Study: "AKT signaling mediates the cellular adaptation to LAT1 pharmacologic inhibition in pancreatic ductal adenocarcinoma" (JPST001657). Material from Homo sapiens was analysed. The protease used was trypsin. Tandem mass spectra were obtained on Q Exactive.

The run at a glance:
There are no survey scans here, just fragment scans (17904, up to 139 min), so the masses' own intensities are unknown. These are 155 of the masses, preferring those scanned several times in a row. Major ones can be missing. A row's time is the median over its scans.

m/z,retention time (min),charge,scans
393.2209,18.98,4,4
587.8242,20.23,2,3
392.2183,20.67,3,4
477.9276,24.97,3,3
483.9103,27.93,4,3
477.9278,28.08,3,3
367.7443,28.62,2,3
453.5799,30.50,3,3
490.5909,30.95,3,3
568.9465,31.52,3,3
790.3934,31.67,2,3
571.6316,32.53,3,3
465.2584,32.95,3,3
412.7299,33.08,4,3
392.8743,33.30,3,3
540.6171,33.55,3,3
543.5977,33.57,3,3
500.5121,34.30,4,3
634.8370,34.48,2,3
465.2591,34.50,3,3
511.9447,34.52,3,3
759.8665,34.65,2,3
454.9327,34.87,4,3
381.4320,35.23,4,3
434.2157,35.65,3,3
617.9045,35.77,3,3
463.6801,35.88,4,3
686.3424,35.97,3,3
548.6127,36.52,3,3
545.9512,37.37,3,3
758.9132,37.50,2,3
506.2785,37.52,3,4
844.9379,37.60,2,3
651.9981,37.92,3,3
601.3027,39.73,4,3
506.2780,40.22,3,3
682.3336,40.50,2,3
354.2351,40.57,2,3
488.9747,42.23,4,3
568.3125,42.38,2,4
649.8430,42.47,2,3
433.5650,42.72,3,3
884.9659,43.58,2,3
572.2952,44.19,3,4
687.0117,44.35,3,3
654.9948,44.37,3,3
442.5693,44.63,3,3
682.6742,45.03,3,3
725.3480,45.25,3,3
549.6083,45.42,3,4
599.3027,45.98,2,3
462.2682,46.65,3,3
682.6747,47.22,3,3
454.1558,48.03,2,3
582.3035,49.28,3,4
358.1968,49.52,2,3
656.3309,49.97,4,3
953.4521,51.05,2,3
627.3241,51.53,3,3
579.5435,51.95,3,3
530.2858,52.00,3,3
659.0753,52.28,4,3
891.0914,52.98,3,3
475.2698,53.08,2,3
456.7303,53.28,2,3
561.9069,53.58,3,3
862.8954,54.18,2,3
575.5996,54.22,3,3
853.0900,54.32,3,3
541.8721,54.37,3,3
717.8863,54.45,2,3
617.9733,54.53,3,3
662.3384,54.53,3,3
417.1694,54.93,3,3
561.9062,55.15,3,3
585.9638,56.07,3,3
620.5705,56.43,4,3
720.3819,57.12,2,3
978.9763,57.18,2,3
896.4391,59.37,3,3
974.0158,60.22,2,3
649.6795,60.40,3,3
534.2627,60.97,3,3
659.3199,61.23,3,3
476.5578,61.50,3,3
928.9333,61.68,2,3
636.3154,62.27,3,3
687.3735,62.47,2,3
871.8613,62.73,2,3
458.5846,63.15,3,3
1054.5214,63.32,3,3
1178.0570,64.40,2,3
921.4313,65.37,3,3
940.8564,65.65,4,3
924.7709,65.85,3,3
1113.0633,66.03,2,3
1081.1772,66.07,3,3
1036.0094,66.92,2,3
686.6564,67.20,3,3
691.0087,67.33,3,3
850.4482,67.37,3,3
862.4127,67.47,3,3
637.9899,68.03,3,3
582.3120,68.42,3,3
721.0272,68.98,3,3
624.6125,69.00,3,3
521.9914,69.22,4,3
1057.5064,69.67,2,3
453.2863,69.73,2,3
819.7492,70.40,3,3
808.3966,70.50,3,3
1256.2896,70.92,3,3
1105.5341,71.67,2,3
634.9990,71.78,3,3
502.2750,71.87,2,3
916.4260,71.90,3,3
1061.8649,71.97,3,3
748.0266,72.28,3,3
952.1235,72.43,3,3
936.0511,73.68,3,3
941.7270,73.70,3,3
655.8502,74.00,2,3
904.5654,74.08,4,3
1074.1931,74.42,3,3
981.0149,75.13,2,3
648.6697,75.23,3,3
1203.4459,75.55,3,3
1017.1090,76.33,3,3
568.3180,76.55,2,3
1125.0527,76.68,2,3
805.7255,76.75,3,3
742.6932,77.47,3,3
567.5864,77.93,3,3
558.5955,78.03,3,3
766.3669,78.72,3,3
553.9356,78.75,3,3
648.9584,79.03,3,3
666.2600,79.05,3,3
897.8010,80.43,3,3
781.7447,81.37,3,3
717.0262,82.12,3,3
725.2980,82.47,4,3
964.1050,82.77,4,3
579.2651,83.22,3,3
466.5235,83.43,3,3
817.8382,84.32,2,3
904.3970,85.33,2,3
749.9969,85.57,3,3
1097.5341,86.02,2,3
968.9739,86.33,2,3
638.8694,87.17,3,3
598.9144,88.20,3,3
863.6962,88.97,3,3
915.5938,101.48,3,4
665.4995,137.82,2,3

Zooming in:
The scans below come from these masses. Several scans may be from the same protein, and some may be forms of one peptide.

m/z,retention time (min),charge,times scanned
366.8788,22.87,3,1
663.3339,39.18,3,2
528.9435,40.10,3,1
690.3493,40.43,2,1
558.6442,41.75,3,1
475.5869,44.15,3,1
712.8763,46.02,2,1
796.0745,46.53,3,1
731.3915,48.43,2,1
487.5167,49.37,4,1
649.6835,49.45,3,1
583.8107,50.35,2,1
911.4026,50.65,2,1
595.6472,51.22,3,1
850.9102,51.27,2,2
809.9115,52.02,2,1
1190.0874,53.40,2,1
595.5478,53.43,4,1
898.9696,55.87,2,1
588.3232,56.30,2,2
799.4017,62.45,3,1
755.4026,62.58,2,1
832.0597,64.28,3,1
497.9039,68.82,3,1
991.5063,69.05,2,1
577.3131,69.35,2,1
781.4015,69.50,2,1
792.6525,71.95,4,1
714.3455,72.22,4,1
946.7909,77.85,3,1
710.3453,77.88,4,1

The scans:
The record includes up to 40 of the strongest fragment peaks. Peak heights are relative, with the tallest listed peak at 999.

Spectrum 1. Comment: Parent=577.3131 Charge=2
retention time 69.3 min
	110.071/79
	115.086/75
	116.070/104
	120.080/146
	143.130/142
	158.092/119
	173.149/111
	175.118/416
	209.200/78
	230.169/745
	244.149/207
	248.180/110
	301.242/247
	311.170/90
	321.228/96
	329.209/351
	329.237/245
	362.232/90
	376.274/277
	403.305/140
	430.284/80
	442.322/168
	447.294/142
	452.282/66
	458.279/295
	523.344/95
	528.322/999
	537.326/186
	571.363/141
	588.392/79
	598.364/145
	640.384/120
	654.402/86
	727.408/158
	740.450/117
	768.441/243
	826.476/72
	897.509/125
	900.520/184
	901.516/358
Best match: (+229.16)-VELS(+79.97)QLR
Probability correct: 0.99
Peaks accounted for:
175.12 → y1
329.24 → b1
458.28 → b2
571.36 → b3
158.09 → y1-NH3
598.36 → y5-H3PO4
727.41 → y6-H3PO4
640.38 → b4-H3PO4
768.44 → b5-H3PO4
301.24 → a1
430.28 → a2
528.32 → p-H3PO4++
230.17 → intact tag

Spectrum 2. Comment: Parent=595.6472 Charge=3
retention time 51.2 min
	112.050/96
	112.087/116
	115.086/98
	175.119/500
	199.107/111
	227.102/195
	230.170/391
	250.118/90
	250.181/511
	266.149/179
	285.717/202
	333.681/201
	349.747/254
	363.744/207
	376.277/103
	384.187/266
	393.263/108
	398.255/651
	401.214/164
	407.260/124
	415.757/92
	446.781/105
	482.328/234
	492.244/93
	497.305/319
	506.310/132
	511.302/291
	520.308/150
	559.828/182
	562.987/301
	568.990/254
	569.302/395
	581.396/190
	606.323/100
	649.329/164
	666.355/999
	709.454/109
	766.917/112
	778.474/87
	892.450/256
Best match: (+229.16)-LRVQS(+79.97)PEPPAPER
Probability correct: 0.99
Peaks accounted for:
175.12 → y1
401.21 → y3
569.30 → y5
666.36 → y6
333.68 → y6++
892.45 → y8
250.18 → b2++
363.74 → b4++
384.19 → y3-NH3
649.33 → y6-NH3
482.33 → b2-NH3
581.40 → b3-NH3
709.45 → b4-NH3
398.26 → b5-H3PO4++
446.78 → b6-H3PO4++
511.30 → b7-H3PO4++
559.83 → b8-H3PO4++
562.99 → p-H3PO4+++
199.11 → internal PE-CO
227.10 → internal PE
266.15 → internal PPA
492.24 → internal PEPPA
112.09 → R-NH3 immonium
230.17 → intact tag

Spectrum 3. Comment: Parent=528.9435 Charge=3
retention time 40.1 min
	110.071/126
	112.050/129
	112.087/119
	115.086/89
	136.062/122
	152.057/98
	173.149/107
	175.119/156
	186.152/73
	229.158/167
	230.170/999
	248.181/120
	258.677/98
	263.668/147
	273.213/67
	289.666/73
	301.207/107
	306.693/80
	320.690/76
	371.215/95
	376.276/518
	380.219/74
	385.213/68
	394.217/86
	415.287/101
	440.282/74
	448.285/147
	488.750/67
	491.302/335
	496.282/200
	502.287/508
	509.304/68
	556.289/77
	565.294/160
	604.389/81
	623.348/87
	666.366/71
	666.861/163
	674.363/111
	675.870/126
Best match: (+229.16)-ARS(+79.97)NENLDK(+229.16)
Probability correct: 0.99
Peaks accounted for:
376.28 → y1
491.30 → y2
604.39 → y3
301.21 → b1
229.16 → b2++
440.28 → b2-NH3
263.67 → b3-H3PO4++
320.69 → b4-H3PO4++
385.21 → b5-H3PO4++
556.29 → b8-H3PO4++
273.21 → a1
496.28 → p-H3PO4+++
112.09 → R-NH3 immonium
230.17 → intact tag

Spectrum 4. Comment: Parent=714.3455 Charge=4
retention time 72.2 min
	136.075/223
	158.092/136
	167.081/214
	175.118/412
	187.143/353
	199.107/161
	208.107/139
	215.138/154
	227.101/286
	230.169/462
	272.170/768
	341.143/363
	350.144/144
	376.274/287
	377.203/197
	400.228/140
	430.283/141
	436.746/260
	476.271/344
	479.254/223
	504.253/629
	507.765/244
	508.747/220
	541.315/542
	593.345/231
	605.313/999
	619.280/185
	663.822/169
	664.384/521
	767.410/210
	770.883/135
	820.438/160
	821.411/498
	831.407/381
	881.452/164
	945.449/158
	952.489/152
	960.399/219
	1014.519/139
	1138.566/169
Best match: (+229.16)-M(+15.99)VEPENAVTITPLRPEDDYS(+79.97)PR
Probability correct: 0.99
Peaks accounted for:
175.12 → y1
272.17 → y2
377.20 → b1
476.27 → b2
605.31 → b3
831.41 → b5
945.45 → b6
158.09 → y1-NH3
504.25 → y4-H3PO4
619.28 → y5-H3PO4
960.40 → y8-H3PO4
663.82 → y11-H3PO4++
770.88 → y13-H3PO4++
821.41 → y14-H3PO4++
541.32 → b3-CH4SO
767.41 → b5-CH4SO
881.45 → b6-CH4SO
952.49 → b7-CH4SO
187.14 → internal TI-CO
199.11 → internal TP
215.14 → internal TI
227.10 → internal EP
341.14 → internal PEN
136.08 → Y immonium
230.17 → intact tag

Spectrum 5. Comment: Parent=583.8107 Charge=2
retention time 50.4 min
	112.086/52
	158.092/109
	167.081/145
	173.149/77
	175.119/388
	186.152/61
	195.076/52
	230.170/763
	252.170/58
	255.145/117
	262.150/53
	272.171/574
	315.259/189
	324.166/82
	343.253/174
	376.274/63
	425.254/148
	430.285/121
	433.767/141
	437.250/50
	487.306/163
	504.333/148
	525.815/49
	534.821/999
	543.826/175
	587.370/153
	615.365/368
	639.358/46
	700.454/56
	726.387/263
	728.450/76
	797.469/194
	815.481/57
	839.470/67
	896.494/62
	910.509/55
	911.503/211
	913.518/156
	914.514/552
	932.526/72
Best match: (+229.16)-ISGQLS(+79.97)PR
Probability correct: 0.99
Peaks accounted for:
175.12 → y1
272.17 → y2
343.25 → b1
430.29 → b2
487.31 → b3
615.37 → b4
728.45 → b5
158.09 → y1-NH3
255.15 → y2-NH3
639.36 → y6-H3PO4
726.39 → y7-H3PO4
797.47 → b6-H3PO4
315.26 → a1
587.37 → a4
700.45 → a5
534.82 → p-H3PO4++
112.09 → R-NH3 immonium
230.17 → intact tag

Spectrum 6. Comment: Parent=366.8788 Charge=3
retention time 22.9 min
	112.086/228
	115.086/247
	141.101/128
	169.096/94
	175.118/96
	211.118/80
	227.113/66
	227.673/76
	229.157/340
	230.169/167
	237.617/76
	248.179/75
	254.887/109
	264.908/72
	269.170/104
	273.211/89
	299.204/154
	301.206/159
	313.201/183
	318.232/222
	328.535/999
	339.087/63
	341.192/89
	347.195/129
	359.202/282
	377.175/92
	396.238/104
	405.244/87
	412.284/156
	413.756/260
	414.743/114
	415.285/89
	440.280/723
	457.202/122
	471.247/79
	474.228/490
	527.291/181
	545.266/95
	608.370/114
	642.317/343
Best match: (+229.16)-DARAPPSR
Probability correct: 0.90
Peaks accounted for:
175.12 → y1
359.20 → y3
527.29 → y5
341.19 → y3-H2O
112.09 → R-NH3 immonium
230.17 → intact tag

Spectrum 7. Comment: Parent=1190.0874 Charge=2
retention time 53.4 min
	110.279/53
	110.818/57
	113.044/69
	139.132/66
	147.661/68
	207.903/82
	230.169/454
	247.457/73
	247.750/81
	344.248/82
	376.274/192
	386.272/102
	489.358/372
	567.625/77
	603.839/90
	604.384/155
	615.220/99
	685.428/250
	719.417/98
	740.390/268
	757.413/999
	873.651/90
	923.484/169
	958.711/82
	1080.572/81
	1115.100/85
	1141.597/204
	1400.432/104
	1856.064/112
Best match: (+229.16)-RQQDPS(+79.97)PGSNLGGGDDLK(+229.16)
Probability correct: 0.75
Other candidates: (+229.16)-RQQDPSPGS(+79.97)NLGGGDDLK(+229.16), probability 0.15
Fragments explained for the first candidate:
376.27 → y1
489.36 → y2
604.38 → y3
719.42 → y4
386.27 → b1
757.41 → b4
740.39 → b4-NH3
923.48 → b6-H3PO4
230.17 → intact tag

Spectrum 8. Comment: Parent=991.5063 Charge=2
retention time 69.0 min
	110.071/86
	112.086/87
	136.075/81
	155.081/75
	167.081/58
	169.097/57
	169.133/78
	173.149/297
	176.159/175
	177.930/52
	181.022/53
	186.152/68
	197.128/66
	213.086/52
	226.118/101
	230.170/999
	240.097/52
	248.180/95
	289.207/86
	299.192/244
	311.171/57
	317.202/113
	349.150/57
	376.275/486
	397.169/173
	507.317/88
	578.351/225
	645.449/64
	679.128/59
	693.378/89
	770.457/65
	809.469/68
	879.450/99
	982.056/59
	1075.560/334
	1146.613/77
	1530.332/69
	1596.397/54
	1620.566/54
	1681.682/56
Best match: (+229.16)-S(+79.97)PQTLAPVGEDAMK(+229.16)
Probability correct: 0.98
Peaks accounted for:
376.28 → y1
507.32 → y2
578.35 → y3
693.38 → y4
879.45 → y6
1075.56 → y8
1146.61 → y9
397.17 → b1
809.47 → b6-H3PO4
230.17 → intact tag

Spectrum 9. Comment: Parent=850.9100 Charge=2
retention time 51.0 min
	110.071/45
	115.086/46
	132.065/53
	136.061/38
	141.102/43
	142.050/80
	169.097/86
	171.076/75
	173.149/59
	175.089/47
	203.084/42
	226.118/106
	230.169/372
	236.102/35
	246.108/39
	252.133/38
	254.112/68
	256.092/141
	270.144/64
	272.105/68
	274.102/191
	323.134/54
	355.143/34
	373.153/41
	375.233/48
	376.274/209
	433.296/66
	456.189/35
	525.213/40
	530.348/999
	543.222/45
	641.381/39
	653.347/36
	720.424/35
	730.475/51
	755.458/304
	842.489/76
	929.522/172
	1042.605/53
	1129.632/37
Best match: unassigned

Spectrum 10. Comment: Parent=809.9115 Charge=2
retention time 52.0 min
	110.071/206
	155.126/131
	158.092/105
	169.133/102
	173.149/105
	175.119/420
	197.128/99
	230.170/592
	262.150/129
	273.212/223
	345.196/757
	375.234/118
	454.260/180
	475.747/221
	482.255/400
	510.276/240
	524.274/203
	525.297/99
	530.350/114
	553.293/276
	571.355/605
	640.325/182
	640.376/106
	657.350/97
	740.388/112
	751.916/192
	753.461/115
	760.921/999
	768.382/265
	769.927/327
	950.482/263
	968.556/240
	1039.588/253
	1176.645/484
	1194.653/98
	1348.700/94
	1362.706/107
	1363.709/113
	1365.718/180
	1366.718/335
Best match: (+229.16)-DHASQLS(+79.97)PVLSR
Probability correct: 0.99
Peaks accounted for:
175.12 → y1
262.15 → y2
375.23 → y3
571.36 → y5
345.20 → b1
482.26 → b2
553.29 → b3
640.33 → b4
768.38 → b5
158.09 → y1-NH3
640.38 → y6-H3PO4
753.46 → y7-H3PO4
968.56 → y9-H3PO4
1039.59 → y10-H3PO4
1176.65 → y11-H3PO4
950.48 → b7-H3PO4
475.75 → b7-H3PO4++
524.27 → b8-H3PO4++
454.26 → a2
525.30 → a3
740.39 → a5
760.92 → p-H3PO4++
169.13 → internal PV-CO
197.13 → internal PV
110.07 → H immonium
230.17 → intact tag

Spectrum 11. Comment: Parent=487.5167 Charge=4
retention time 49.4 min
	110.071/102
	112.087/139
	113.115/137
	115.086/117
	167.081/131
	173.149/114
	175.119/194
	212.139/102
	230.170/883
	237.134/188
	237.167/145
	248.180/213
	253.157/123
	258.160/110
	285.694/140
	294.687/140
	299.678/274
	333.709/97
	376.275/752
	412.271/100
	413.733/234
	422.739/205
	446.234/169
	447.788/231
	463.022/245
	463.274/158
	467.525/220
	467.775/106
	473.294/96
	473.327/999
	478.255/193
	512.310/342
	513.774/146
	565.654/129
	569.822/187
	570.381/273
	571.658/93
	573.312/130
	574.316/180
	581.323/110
Best match: (+229.16)-ERT(+79.97)LDEAPRPPK(+229.16)
Probability correct: 0.99
Peaks accounted for:
376.28 → y1
473.33 → y2
237.17 → y2++
570.38 → y3
285.69 → y3++
412.27 → y5++
447.79 → y6++
512.31 → y7++
569.82 → y8++
478.26 → y10+++
258.16 → b2++
299.68 → b3-H3PO4++
413.73 → b5-H3PO4++
513.77 → b7-H3PO4++
463.02 → p-H3PO4++++
112.09 → R-NH3 immonium
230.17 → intact tag
463.27 → p-H3PO4++++ isotope

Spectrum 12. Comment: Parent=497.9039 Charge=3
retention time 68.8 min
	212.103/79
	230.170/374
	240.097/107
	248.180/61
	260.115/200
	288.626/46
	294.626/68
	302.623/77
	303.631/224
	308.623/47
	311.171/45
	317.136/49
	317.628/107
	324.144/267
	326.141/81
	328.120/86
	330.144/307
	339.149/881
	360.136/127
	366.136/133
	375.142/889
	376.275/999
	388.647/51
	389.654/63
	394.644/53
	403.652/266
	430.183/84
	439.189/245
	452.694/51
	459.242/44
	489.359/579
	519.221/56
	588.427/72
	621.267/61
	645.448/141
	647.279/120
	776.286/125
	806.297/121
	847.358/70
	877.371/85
Best match: none found

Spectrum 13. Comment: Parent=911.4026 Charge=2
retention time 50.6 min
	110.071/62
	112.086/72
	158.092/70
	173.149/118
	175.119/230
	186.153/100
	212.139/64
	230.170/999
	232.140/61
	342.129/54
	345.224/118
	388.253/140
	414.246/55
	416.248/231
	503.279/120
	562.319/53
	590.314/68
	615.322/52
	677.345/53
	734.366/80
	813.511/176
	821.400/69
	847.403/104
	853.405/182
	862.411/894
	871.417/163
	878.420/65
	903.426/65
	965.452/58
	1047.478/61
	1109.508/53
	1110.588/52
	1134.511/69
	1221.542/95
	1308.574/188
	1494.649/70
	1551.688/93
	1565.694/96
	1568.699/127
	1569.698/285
Best match: (+229.16)-WSSSGSGSGSGSGS(+79.97)LGR
Probability correct: 0.90
Other candidates: (+229.16)-WSSSGSGSGSGS(+79.97)GSLGR, probability 0.10
Fragments explained for the first candidate:
175.12 → y1
232.14 → y2
345.22 → y3
416.25 → b1
503.28 → b2
590.31 → b3
677.35 → b4
734.37 → b5
821.40 → b6
878.42 → b7
965.45 → b8
1109.51 → b10
158.09 → y1-NH3
414.25 → y4-H3PO4
615.32 → y7-H3PO4
903.43 → y11-H3PO4
1047.48 → y13-H3PO4
1134.51 → y14-H3PO4
1221.54 → y15-H3PO4
1308.57 → y16-H3PO4
388.25 → a1
562.32 → a3
862.41 → p-H3PO4++
112.09 → R-NH3 immonium
230.17 → intact tag

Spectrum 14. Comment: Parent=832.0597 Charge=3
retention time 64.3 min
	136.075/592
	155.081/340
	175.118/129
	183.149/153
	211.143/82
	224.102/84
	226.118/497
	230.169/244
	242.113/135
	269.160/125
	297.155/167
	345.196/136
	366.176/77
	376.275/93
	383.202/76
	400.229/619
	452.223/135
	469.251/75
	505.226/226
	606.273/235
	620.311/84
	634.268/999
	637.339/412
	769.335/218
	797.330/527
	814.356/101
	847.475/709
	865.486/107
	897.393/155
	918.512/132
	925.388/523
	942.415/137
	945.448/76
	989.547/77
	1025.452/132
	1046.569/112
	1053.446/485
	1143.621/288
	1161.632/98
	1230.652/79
Best match: (+229.16)-DC(+57.02)EYQQISPGAAPLPAS(+79.97)PGAR
Probability correct: 0.99
Peaks accounted for:
175.12 → y1
400.23 → y4
945.45 → y9
345.20 → b1
505.23 → b2
634.27 → b3
797.33 → b4
925.39 → b5
1053.45 → b6
383.20 → y4-NH3
469.25 → y5-H3PO4
637.34 → y7-H3PO4
847.48 → y9-H3PO4
918.51 → y10-H3PO4
989.55 → y11-H3PO4
1046.57 → y12-H3PO4
1143.62 → y13-H3PO4
1230.65 → y14-H3PO4
606.27 → a3
769.34 → a4
897.39 → a5
1025.45 → a6
155.08 → internal PG
183.15 → internal PL-CO
211.14 → internal PL
224.10 → internal SPG-H2O
226.12 → internal PGA
242.11 → internal SPG
297.16 → internal PGAA
136.08 → Y immonium
230.17 → intact tag

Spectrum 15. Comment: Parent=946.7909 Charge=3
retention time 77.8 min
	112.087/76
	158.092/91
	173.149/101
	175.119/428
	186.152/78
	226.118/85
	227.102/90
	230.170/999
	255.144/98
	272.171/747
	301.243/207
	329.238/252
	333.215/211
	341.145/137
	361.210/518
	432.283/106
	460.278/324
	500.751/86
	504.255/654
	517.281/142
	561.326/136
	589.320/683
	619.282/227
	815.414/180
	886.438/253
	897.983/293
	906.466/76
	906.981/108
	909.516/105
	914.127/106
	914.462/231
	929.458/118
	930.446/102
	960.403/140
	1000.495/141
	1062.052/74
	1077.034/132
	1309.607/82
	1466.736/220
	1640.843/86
Compared with scan 4, the neutral mass is about 16.00 Da lighter. Recurring here: scan 4's y1 and y2. Moved by the same mass: scan 4's b1 to 361.21, b2 to 460.28, b3 to 589.32, b5 to 815.41, b6 to 929.46.
Best match: (+229.16)-MVEPENAVTITPLRPEDDYS(+79.97)PR
Probability correct: 0.99
Peaks accounted for:
175.12 → y1
272.17 → y2
361.21 → b1
460.28 → b2
589.32 → b3
815.41 → b5
929.46 → b6
1000.50 → b7
158.09 → y1-NH3
255.14 → y2-NH3
504.26 → y4-H3PO4
619.28 → y5-H3PO4
960.40 → y8-H3PO4
906.47 → y16-H3PO4++
333.22 → a1
432.28 → a2
561.33 → a3
914.13 → p-H3PO4+++
227.10 → internal EP
341.15 → internal PEN
112.09 → R-NH3 immonium
230.17 → intact tag
914.46 → p-H3PO4+++ isotope

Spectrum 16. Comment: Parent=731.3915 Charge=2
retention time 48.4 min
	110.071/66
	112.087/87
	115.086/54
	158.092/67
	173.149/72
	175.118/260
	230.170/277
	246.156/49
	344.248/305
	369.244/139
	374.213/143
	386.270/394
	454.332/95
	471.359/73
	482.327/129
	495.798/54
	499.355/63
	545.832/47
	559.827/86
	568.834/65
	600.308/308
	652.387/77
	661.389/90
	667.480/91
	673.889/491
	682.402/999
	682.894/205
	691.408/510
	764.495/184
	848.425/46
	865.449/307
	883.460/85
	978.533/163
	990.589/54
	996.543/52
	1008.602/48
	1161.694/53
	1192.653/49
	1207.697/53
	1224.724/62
Best match: (+229.16)-RIPVS(+79.97)PEQAR
Probability correct: 0.99
Peaks accounted for:
175.12 → y1
246.16 → y2
374.21 → y3
600.31 → y5
386.27 → b1
499.36 → b2
158.09 → y1-NH3
865.45 → y8-H3PO4
978.53 → y9-H3PO4
482.33 → b2-NH3
764.50 → b5-H3PO4
990.59 → b7-H3PO4
495.80 → b7-H3PO4++
559.83 → b8-H3PO4++
471.36 → a2
682.40 → p-H3PO4++
112.09 → R-NH3 immonium
230.17 → intact tag

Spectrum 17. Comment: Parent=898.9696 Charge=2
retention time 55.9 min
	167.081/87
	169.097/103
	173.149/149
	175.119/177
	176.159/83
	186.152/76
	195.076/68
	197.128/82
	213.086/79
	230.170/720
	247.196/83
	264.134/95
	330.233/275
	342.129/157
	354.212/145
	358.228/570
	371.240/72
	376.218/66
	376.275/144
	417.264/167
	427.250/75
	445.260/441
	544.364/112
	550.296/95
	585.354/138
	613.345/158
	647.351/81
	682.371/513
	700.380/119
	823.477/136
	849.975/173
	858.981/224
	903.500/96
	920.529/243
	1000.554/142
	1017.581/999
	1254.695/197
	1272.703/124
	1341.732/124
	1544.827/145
Best match: (+229.16)-QSPAS(+79.97)PPPLGGGAPVR
Probability correct: 0.98
Peaks accounted for:
175.12 → y1
371.24 → y3
823.48 → y9
920.53 → y10
1017.58 → y11
358.23 → b1
445.26 → b2
613.35 → b4
354.21 → y3-NH3
903.50 → y10-NH3
1000.55 → y11-NH3
1254.70 → y14-H3PO4
1341.73 → y15-H3PO4
427.25 → b2-H2O
682.37 → b5-H3PO4
330.23 → a1
417.26 → a2
585.35 → a4
849.98 → p-H3PO4++
169.10 → internal PA
197.13 → internal PV
230.17 → intact tag

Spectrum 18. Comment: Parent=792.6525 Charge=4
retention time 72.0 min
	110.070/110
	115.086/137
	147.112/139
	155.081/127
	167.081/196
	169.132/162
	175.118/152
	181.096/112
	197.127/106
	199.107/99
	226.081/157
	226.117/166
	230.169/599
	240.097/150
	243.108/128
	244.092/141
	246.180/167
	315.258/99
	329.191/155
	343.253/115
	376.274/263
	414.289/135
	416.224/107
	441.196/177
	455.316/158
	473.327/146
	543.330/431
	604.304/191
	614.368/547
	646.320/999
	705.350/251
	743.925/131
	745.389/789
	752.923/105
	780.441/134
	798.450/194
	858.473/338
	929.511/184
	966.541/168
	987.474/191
Best match: (+229.16)-LAEAPSPAPT(+79.97)PSPTPVEDLGPQTSTSPGR via the M+1 peak
Probability correct: 0.35
Other candidates: (+229.16)-LAEAPSPAPTPS(+79.97)PTPVEDLGPQTSTSPGR via the M+1 peak, probability 0.30; (+229.16)-LAEAPSPAPTPSPT(+79.97)PVEDLGPQTSTSPGR via the M+1 peak, probability 0.20
Fragments explained for the first candidate:
175.12 → y1
329.19 → y3
416.22 → y4
604.30 → y6
705.35 → y7
987.47 → y10
343.25 → b1
414.29 → b2
543.33 → b3
614.37 → b4
798.45 → b6
966.54 → b8
780.44 → b6-H2O
315.26 → a1
441.20 → internal PVED
230.17 → intact tag

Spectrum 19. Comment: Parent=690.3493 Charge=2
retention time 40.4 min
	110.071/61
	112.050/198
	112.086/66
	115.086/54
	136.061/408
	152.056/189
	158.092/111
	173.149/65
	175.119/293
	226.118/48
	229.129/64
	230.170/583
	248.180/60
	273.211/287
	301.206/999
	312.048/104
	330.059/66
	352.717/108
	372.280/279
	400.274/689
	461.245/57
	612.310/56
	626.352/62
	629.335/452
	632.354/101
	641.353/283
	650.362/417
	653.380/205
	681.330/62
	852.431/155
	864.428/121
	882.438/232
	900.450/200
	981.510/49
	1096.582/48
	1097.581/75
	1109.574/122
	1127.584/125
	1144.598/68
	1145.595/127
Best match: (+229.16)-AVPSS(+79.97)PAGSAAR
Probability correct: 0.75
Other candidates: (+229.16)-AVPS(+79.97)SPAGSAAR, probability 0.15
Fragments explained for the first candidate:
175.12 → y1
461.25 → y5
629.34 → y7
301.21 → b1
400.27 → b2
158.09 → y1-NH3
229.13 → y2-NH3
612.31 → y7-NH3
882.44 → y10-H3PO4
981.51 → y11-H3PO4
653.38 → b5-H3PO4
273.21 → a1
372.28 → a2
641.35 → p-H3PO4++
226.12 → internal PAG
112.09 → R-NH3 immonium
230.17 → intact tag

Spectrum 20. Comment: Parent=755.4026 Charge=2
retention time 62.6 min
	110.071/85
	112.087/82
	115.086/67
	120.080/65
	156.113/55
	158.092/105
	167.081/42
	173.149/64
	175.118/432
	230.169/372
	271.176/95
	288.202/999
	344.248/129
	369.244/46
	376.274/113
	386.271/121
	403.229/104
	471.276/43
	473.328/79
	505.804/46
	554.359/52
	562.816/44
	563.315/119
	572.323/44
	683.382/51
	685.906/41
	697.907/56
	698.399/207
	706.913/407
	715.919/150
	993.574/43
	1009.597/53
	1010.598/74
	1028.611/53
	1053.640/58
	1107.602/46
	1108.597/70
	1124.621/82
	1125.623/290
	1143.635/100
Best match: (+229.16)-RVS(+79.97)LVGADDLR
Probability correct: 0.99
Peaks accounted for:
175.12 → y1
288.20 → y2
403.23 → y3
386.27 → b1
158.09 → y1-NH3
271.18 → y2-NH3
554.36 → b3-H3PO4
1009.60 → b8-H3PO4
1124.62 → b9-H3PO4
562.82 → b9-H3PO4++
112.09 → R-NH3 immonium
230.17 → intact tag

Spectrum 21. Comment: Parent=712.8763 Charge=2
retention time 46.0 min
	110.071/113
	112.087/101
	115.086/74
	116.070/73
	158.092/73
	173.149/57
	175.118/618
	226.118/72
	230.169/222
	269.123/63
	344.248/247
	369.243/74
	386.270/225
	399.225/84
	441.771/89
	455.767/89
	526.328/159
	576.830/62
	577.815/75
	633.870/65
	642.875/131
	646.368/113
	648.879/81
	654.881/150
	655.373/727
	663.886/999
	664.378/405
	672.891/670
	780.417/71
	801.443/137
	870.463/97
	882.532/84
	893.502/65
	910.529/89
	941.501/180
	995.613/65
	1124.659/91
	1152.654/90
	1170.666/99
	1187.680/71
Best match: (+229.16)-RAS(+79.97)SPSLIER
Probability correct: 0.95
Peaks accounted for:
175.12 → y1
801.44 → y7
386.27 → b1
158.09 → y1-NH3
870.46 → y8-H3PO4
941.50 → y9-H3PO4
526.33 → b3-H3PO4
399.23 → b6-H3PO4++
910.53 → b7-H3PO4
455.77 → b7-H3PO4++
1152.65 → b9-H3PO4
576.83 → b9-H3PO4++
663.89 → p-H3PO4++
112.09 → R-NH3 immonium
230.17 → intact tag

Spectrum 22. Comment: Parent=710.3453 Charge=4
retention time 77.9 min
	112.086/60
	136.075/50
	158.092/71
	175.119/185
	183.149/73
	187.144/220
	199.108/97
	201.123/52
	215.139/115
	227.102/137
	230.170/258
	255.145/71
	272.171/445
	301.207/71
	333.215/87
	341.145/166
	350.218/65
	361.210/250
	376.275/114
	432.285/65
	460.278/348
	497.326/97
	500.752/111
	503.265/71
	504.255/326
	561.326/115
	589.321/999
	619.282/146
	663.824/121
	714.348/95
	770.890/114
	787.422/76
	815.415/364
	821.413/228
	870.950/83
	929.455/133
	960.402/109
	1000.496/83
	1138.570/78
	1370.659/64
Same neutral mass as scan 15, at another charge and at about the same time. Shared peaks include scan 15's b1, b2, b3, b5, b6, b7, y1 and y2.
Best match: (+229.16)-MVEPENAVTITPLRPEDDYS(+79.97)PR
Probability correct: 0.99
Peaks accounted for:
175.12 → y1
272.17 → y2
361.21 → b1
460.28 → b2
589.32 → b3
815.42 → b5
929.46 → b6
1000.50 → b7
158.09 → y1-NH3
255.15 → y2-NH3
504.26 → y4-H3PO4
619.28 → y5-H3PO4
960.40 → y8-H3PO4
663.82 → y11-H3PO4++
714.35 → y12-H3PO4++
770.89 → y13-H3PO4++
821.41 → y14-H3PO4++
870.95 → y15-H3PO4++
333.22 → a1
432.29 → a2
561.33 → a3
787.42 → a5
187.14 → internal TI-CO
199.11 → internal TP
201.12 → internal VT
215.14 → internal TI
227.10 → internal EP
341.15 → internal PEN
112.09 → R-NH3 immonium
136.08 → Y immonium
230.17 → intact tag

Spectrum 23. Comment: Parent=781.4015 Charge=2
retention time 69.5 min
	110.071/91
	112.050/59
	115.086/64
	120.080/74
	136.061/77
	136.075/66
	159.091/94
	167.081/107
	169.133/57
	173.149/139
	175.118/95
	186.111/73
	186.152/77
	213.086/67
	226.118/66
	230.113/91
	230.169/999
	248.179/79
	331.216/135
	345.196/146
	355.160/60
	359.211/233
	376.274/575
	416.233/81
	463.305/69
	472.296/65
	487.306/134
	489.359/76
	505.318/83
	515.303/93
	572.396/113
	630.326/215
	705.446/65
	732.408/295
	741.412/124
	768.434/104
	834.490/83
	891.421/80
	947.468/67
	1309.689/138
Best match: (+229.16)-EGVDES(+79.97)FIK(+229.16)
Probability correct: 0.99
Peaks accounted for:
376.27 → y1
489.36 → y2
359.21 → b1
416.23 → b2
515.30 → b3
630.33 → b4
705.45 → y4-H3PO4
834.49 → y5-H3PO4
331.22 → a1
487.31 → a3
732.41 → p-H3PO4++
120.08 → F immonium
230.17 → intact tag

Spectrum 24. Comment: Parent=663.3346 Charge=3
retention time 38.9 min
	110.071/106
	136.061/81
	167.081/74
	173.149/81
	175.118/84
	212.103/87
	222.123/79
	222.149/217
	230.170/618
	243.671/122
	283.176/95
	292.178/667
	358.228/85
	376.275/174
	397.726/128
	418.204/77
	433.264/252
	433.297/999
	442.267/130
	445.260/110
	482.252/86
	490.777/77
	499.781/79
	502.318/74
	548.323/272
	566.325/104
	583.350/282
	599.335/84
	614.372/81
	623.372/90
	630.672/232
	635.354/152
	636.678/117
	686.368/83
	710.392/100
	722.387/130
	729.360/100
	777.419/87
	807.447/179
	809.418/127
Best match: (+229.16)-GRAS(+79.97)PGGVSTSSSDGK(+229.16)
Probability correct: 0.99
Peaks accounted for:
376.28 → y1
433.30 → y2
548.32 → y3
635.35 → y4
722.39 → y5
809.42 → y6
222.15 → b2++
418.20 → b6++
583.35 → b4-H3PO4
292.18 → b4-H3PO4++
397.73 → b7-H3PO4++
490.78 → b9-H3PO4++
729.36 → b14-H3PO4++
630.67 → p-H3PO4+++
212.10 → internal PGG
230.17 → intact tag

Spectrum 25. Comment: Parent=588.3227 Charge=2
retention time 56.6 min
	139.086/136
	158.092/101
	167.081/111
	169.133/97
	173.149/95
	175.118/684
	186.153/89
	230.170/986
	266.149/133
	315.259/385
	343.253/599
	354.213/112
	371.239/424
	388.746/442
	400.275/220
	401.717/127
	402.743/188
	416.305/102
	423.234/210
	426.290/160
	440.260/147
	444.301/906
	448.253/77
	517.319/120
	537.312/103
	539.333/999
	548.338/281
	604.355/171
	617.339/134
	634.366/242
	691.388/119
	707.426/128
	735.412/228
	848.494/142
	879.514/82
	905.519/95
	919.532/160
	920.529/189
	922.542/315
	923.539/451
Best match: (+229.16)-LTPPS(+79.97)PVR
Probability correct: 0.99
Peaks accounted for:
175.12 → y1
371.24 → y3
343.25 → b1
444.30 → b2
158.09 → y1-NH3
354.21 → y3-NH3
440.26 → y4-H3PO4
537.31 → y5-H3PO4
634.37 → y6-H3PO4
735.41 → y7-H3PO4
426.29 → b2-H2O
707.43 → b5-H3PO4
315.26 → a1
416.31 → a2
539.33 → p-H3PO4++
230.17 → intact tag

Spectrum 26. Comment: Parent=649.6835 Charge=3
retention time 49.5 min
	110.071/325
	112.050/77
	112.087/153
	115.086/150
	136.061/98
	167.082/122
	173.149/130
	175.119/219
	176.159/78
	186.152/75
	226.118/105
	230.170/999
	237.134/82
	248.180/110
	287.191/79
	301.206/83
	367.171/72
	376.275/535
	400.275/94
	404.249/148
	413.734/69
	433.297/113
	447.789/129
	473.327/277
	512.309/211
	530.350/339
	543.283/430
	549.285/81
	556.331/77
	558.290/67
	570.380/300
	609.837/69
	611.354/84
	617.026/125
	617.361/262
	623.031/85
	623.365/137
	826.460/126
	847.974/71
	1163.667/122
The same neutral mass as scan 11, in a different charge state and at about the same time. The peaks in common include that scan's y1, y2, y3, y6++ and y7++.
Best match: (+229.16)-ERT(+79.97)LDEAPRPPK(+229.16)
Probability correct: 0.90
Peaks accounted for:
376.28 → y1
473.33 → y2
570.38 → y3
447.79 → y6++
512.31 → y7++
617.36 → y9-H2O++
826.46 → b5-H3PO4
413.73 → b5-H3PO4++
617.03 → p-H3PO4+++
112.09 → R-NH3 immonium
230.17 → intact tag

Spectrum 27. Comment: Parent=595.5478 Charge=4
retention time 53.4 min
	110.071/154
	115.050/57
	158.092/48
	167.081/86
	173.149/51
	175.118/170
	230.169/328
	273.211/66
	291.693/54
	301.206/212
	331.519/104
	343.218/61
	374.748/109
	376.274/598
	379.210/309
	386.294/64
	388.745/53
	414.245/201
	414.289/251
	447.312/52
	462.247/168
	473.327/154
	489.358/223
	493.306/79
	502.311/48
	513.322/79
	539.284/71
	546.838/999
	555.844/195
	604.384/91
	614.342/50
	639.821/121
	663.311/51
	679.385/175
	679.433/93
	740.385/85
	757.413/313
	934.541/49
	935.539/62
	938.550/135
Best match: (+229.16)-RQQDPS(+79.97)PGSNLGGGDDLK(+229.16)
Probability correct: 0.90
Peaks accounted for:
376.27 → y1
489.36 → y2
604.38 → y3
757.41 → b4
379.21 → b4++
740.39 → b4-NH3
462.25 → b6-H3PO4++
539.28 → b8-H3PO4++
639.82 → b10-H3PO4++
230.17 → intact tag

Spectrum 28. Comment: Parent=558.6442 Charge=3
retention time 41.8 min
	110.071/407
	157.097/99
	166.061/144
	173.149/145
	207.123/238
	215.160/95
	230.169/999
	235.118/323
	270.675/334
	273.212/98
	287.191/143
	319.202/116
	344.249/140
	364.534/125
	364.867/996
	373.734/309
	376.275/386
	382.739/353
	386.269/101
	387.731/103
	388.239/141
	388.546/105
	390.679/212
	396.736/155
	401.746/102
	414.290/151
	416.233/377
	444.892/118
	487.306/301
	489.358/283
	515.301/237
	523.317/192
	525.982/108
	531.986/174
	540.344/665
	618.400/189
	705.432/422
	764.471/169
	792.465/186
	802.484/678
Best match: (+229.16)-RAT(+79.97)PHPSELK(+229.16)
Probability correct: 0.99
Peaks accounted for:
376.28 → y1
489.36 → y2
618.40 → y3
705.43 → y4
802.48 → y5
401.75 → y5++
386.27 → b1
540.34 → b3-H3PO4
270.68 → b3-H3PO4++
319.20 → b4-H3PO4++
387.73 → b5-H3PO4++
525.98 → p-H3PO4+++
110.07 → H immonium
230.17 → intact tag

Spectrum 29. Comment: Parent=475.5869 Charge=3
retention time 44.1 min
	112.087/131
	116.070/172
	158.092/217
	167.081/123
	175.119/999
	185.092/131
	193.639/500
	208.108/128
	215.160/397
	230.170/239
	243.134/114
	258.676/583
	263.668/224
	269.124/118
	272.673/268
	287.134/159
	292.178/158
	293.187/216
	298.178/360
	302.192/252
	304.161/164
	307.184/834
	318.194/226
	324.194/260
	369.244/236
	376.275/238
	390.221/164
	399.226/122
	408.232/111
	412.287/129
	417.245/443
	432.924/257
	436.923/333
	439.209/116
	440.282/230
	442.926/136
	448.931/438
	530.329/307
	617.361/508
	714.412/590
Best match: (+229.16)-RASS(+79.97)PSLIER
Probability correct: 0.75
Other candidates: (+229.16)-RAS(+79.97)SPSLIER, probability 0.25
Fragments explained for the first candidate:
175.12 → y1
304.16 → y2
417.25 → y3
530.33 → y4
617.36 → y5
714.41 → y6
193.64 → b1++
272.67 → b3++
158.09 → y1-NH3
287.13 → y2-NH3
440.28 → b2-NH3
263.67 → b3-H2O++
307.18 → b4-H3PO4++
399.23 → b6-H3PO4++
439.21 → b6-H2O++
442.93 → p-H3PO4+++
167.08 → internal PS-H2O
185.09 → internal PS
243.13 → internal IE
298.18 → internal PSL
112.09 → R-NH3 immonium
230.17 → intact tag

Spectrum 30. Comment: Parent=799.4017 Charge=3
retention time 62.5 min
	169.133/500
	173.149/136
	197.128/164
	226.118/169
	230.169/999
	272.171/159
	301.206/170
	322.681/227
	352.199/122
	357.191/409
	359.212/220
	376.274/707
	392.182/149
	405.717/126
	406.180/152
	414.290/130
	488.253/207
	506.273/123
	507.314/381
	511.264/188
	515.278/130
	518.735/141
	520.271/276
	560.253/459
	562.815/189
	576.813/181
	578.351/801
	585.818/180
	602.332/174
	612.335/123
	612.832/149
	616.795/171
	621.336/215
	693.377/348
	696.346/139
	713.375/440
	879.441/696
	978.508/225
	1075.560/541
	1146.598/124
Compared with scan 8, this peptide measures about 414.19 Da heavier. The peaks in common include that scan's y1, y2, y3, y4, y6, y8 and y9.
Best match: (+229.16)-EERS(+79.97)PQTLAPVGEDAMK(+229.16)
Probability correct: 0.99
Peaks accounted for:
376.27 → y1
507.31 → y2
578.35 → y3
693.38 → y4
879.44 → y6
978.51 → y7
1075.56 → y8
1146.60 → y9
359.21 → b1
488.25 → b2
322.68 → b3++
406.18 → b4++
518.74 → b6++
621.34 → y10-H2O++
713.38 → b4-H3PO4
357.19 → b4-H3PO4++
405.72 → b5-H3PO4++
520.27 → b7-H3PO4++
560.25 → b7-H2O++
576.81 → b8-H3PO4++
616.80 → b8-H2O++
612.34 → b9-H3PO4++
169.13 → internal PV-CO
197.13 → internal PV
226.12 → internal PQ
230.17 → intact tag
612.83 → b9-H3PO4++ isotope

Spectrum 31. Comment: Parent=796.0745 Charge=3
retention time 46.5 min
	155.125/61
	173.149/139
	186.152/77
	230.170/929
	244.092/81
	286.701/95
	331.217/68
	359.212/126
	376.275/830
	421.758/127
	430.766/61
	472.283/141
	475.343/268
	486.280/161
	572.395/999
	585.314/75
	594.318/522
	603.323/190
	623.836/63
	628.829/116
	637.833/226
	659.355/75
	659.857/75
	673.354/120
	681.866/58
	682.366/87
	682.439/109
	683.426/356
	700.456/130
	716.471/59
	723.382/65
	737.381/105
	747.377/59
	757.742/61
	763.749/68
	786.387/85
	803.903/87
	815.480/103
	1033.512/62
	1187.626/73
Best match: (+229.16)-EK(+229.16)GS(+79.97)ETDSAQDQPVK(+229.16)
Probability correct: 0.90
Peaks accounted for:
376.28 → y1
475.34 → y2
572.40 → y3
286.70 → y3++
700.46 → y4
815.48 → y5
359.21 → b1
716.47 → b2
682.44 → y4-H2O
683.43 → y4-NH3
421.76 → b4-H3PO4++
486.28 → b5-H3PO4++
1187.63 → b7-H3PO4
594.32 → b7-H3PO4++
637.83 → b8-H3PO4++
673.35 → b9-H3PO4++
737.38 → b10-H3PO4++
331.22 → a1
244.09 → internal QD
230.17 → intact tag

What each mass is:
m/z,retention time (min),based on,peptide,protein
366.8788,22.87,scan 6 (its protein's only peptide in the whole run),(+229.16)-DARAPPSR,RNF225 (rests on one peptide)
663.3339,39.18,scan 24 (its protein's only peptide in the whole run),(+229.16)-GRAS(+79.97)PGGVSTSSSDGK(+229.16),ATN1 (rests on one peptide)
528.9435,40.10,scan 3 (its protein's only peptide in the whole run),(+229.16)-ARS(+79.97)NENLDK(+229.16),FYTTD1 (rests on one peptide)
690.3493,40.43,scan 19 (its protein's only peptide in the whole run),(+229.16)-AVPSS(+79.97)PAGSAAR (site uncertain),CCDC117 (rests on one peptide)
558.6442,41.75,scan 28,(+229.16)-RAT(+79.97)PHPSELK(+229.16),SCRIB
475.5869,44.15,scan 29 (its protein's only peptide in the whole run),(+229.16)-RASS(+79.97)PSLIER (site uncertain),C1orf226 (rests on one peptide)
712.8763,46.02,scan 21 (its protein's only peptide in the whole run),(+229.16)-RAS(+79.97)SPSLIER,C1orf226 (rests on one peptide)
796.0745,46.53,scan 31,(+229.16)-EK(+229.16)GS(+79.97)ETDSAQDQPVK(+229.16),NMT1
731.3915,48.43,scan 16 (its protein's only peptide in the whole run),(+229.16)-RIPVS(+79.97)PEQAR,ACTR8 (rests on one peptide)
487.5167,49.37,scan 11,(+229.16)-ERT(+79.97)LDEAPRPPK(+229.16),MINK1
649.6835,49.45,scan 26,(+229.16)-ERT(+79.97)LDEAPRPPK(+229.16),MINK1
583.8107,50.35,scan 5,(+229.16)-ISGQLS(+79.97)PR,DCAF15
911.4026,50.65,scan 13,(+229.16)-WSSSGSGSGSGSGS(+79.97)LGR (site uncertain),ZDHHC18
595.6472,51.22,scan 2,(+229.16)-LRVQS(+79.97)PEPPAPER,SCRIB
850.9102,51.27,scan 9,not assigned,-
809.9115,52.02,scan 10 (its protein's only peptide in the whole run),(+229.16)-DHASQLS(+79.97)PVLSR,ZC3H3 (rests on one peptide)
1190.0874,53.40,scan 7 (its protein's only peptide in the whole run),(+229.16)-RQQDPS(+79.97)PGSNLGGGDDLK(+229.16) (site uncertain),CBFB (rests on one peptide)
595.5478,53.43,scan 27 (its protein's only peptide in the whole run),(+229.16)-RQQDPS(+79.97)PGSNLGGGDDLK(+229.16),CBFB (rests on one peptide)
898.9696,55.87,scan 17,(+229.16)-QSPAS(+79.97)PPPLGGGAPVR,SCRIB
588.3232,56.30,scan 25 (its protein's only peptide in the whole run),(+229.16)-LTPPS(+79.97)PVR,PPP1R35 (rests on one peptide)
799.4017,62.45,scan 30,(+229.16)-EERS(+79.97)PQTLAPVGEDAMK(+229.16),SYMPK
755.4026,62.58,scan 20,(+229.16)-RVS(+79.97)LVGADDLR,SCRIB
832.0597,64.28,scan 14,(+229.16)-DC(+57.02)EYQQISPGAAPLPAS(+79.97)PGAR,ZDHHC18
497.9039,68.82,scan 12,not assigned,-
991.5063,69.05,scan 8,(+229.16)-S(+79.97)PQTLAPVGEDAMK(+229.16),SYMPK
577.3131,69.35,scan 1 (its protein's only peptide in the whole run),(+229.16)-VELS(+79.97)QLR,UQCRFS1P1 (or a close relative) (rests on one peptide)
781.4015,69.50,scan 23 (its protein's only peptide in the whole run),(+229.16)-EGVDES(+79.97)FIK(+229.16),HEATR1 (rests on one peptide)
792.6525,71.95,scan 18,(+229.16)-LAEAPSPAPT(+79.97)PSPTPVEDLGPQTSTSPGR via the M+1 peak (site uncertain),SCRIB
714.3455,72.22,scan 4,(+229.16)-M(+15.99)VEPENAVTITPLRPEDDYS(+79.97)PR,SCRIB
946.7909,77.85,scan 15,(+229.16)-MVEPENAVTITPLRPEDDYS(+79.97)PR,SCRIB
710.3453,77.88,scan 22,(+229.16)-MVEPENAVTITPLRPEDDYS(+79.97)PR,SCRIB

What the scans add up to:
- Scans 2, 4, 15, 17, 18, 20, 22 and 28: 6 peptides of Protein scribble homolog (SCRIB, Q14160). These scans cover residues 473-482, 816-837, 1376-1386, 1444-1459, 1471-1483 and 1536-1564 of its 1655 residues.
- Scans 8 and 30: 2 peptides of Symplekin (SYMPK, Q92797). These scans cover residues 1240-1256 of its 1274 residues.
- Scans 13 and 14: 2 peptides of Palmitoyltransferase ZDHHC18 (ZDHHC18, Q9NUE0). These scans cover residues 3-23 and 48-64 of its 388 residues.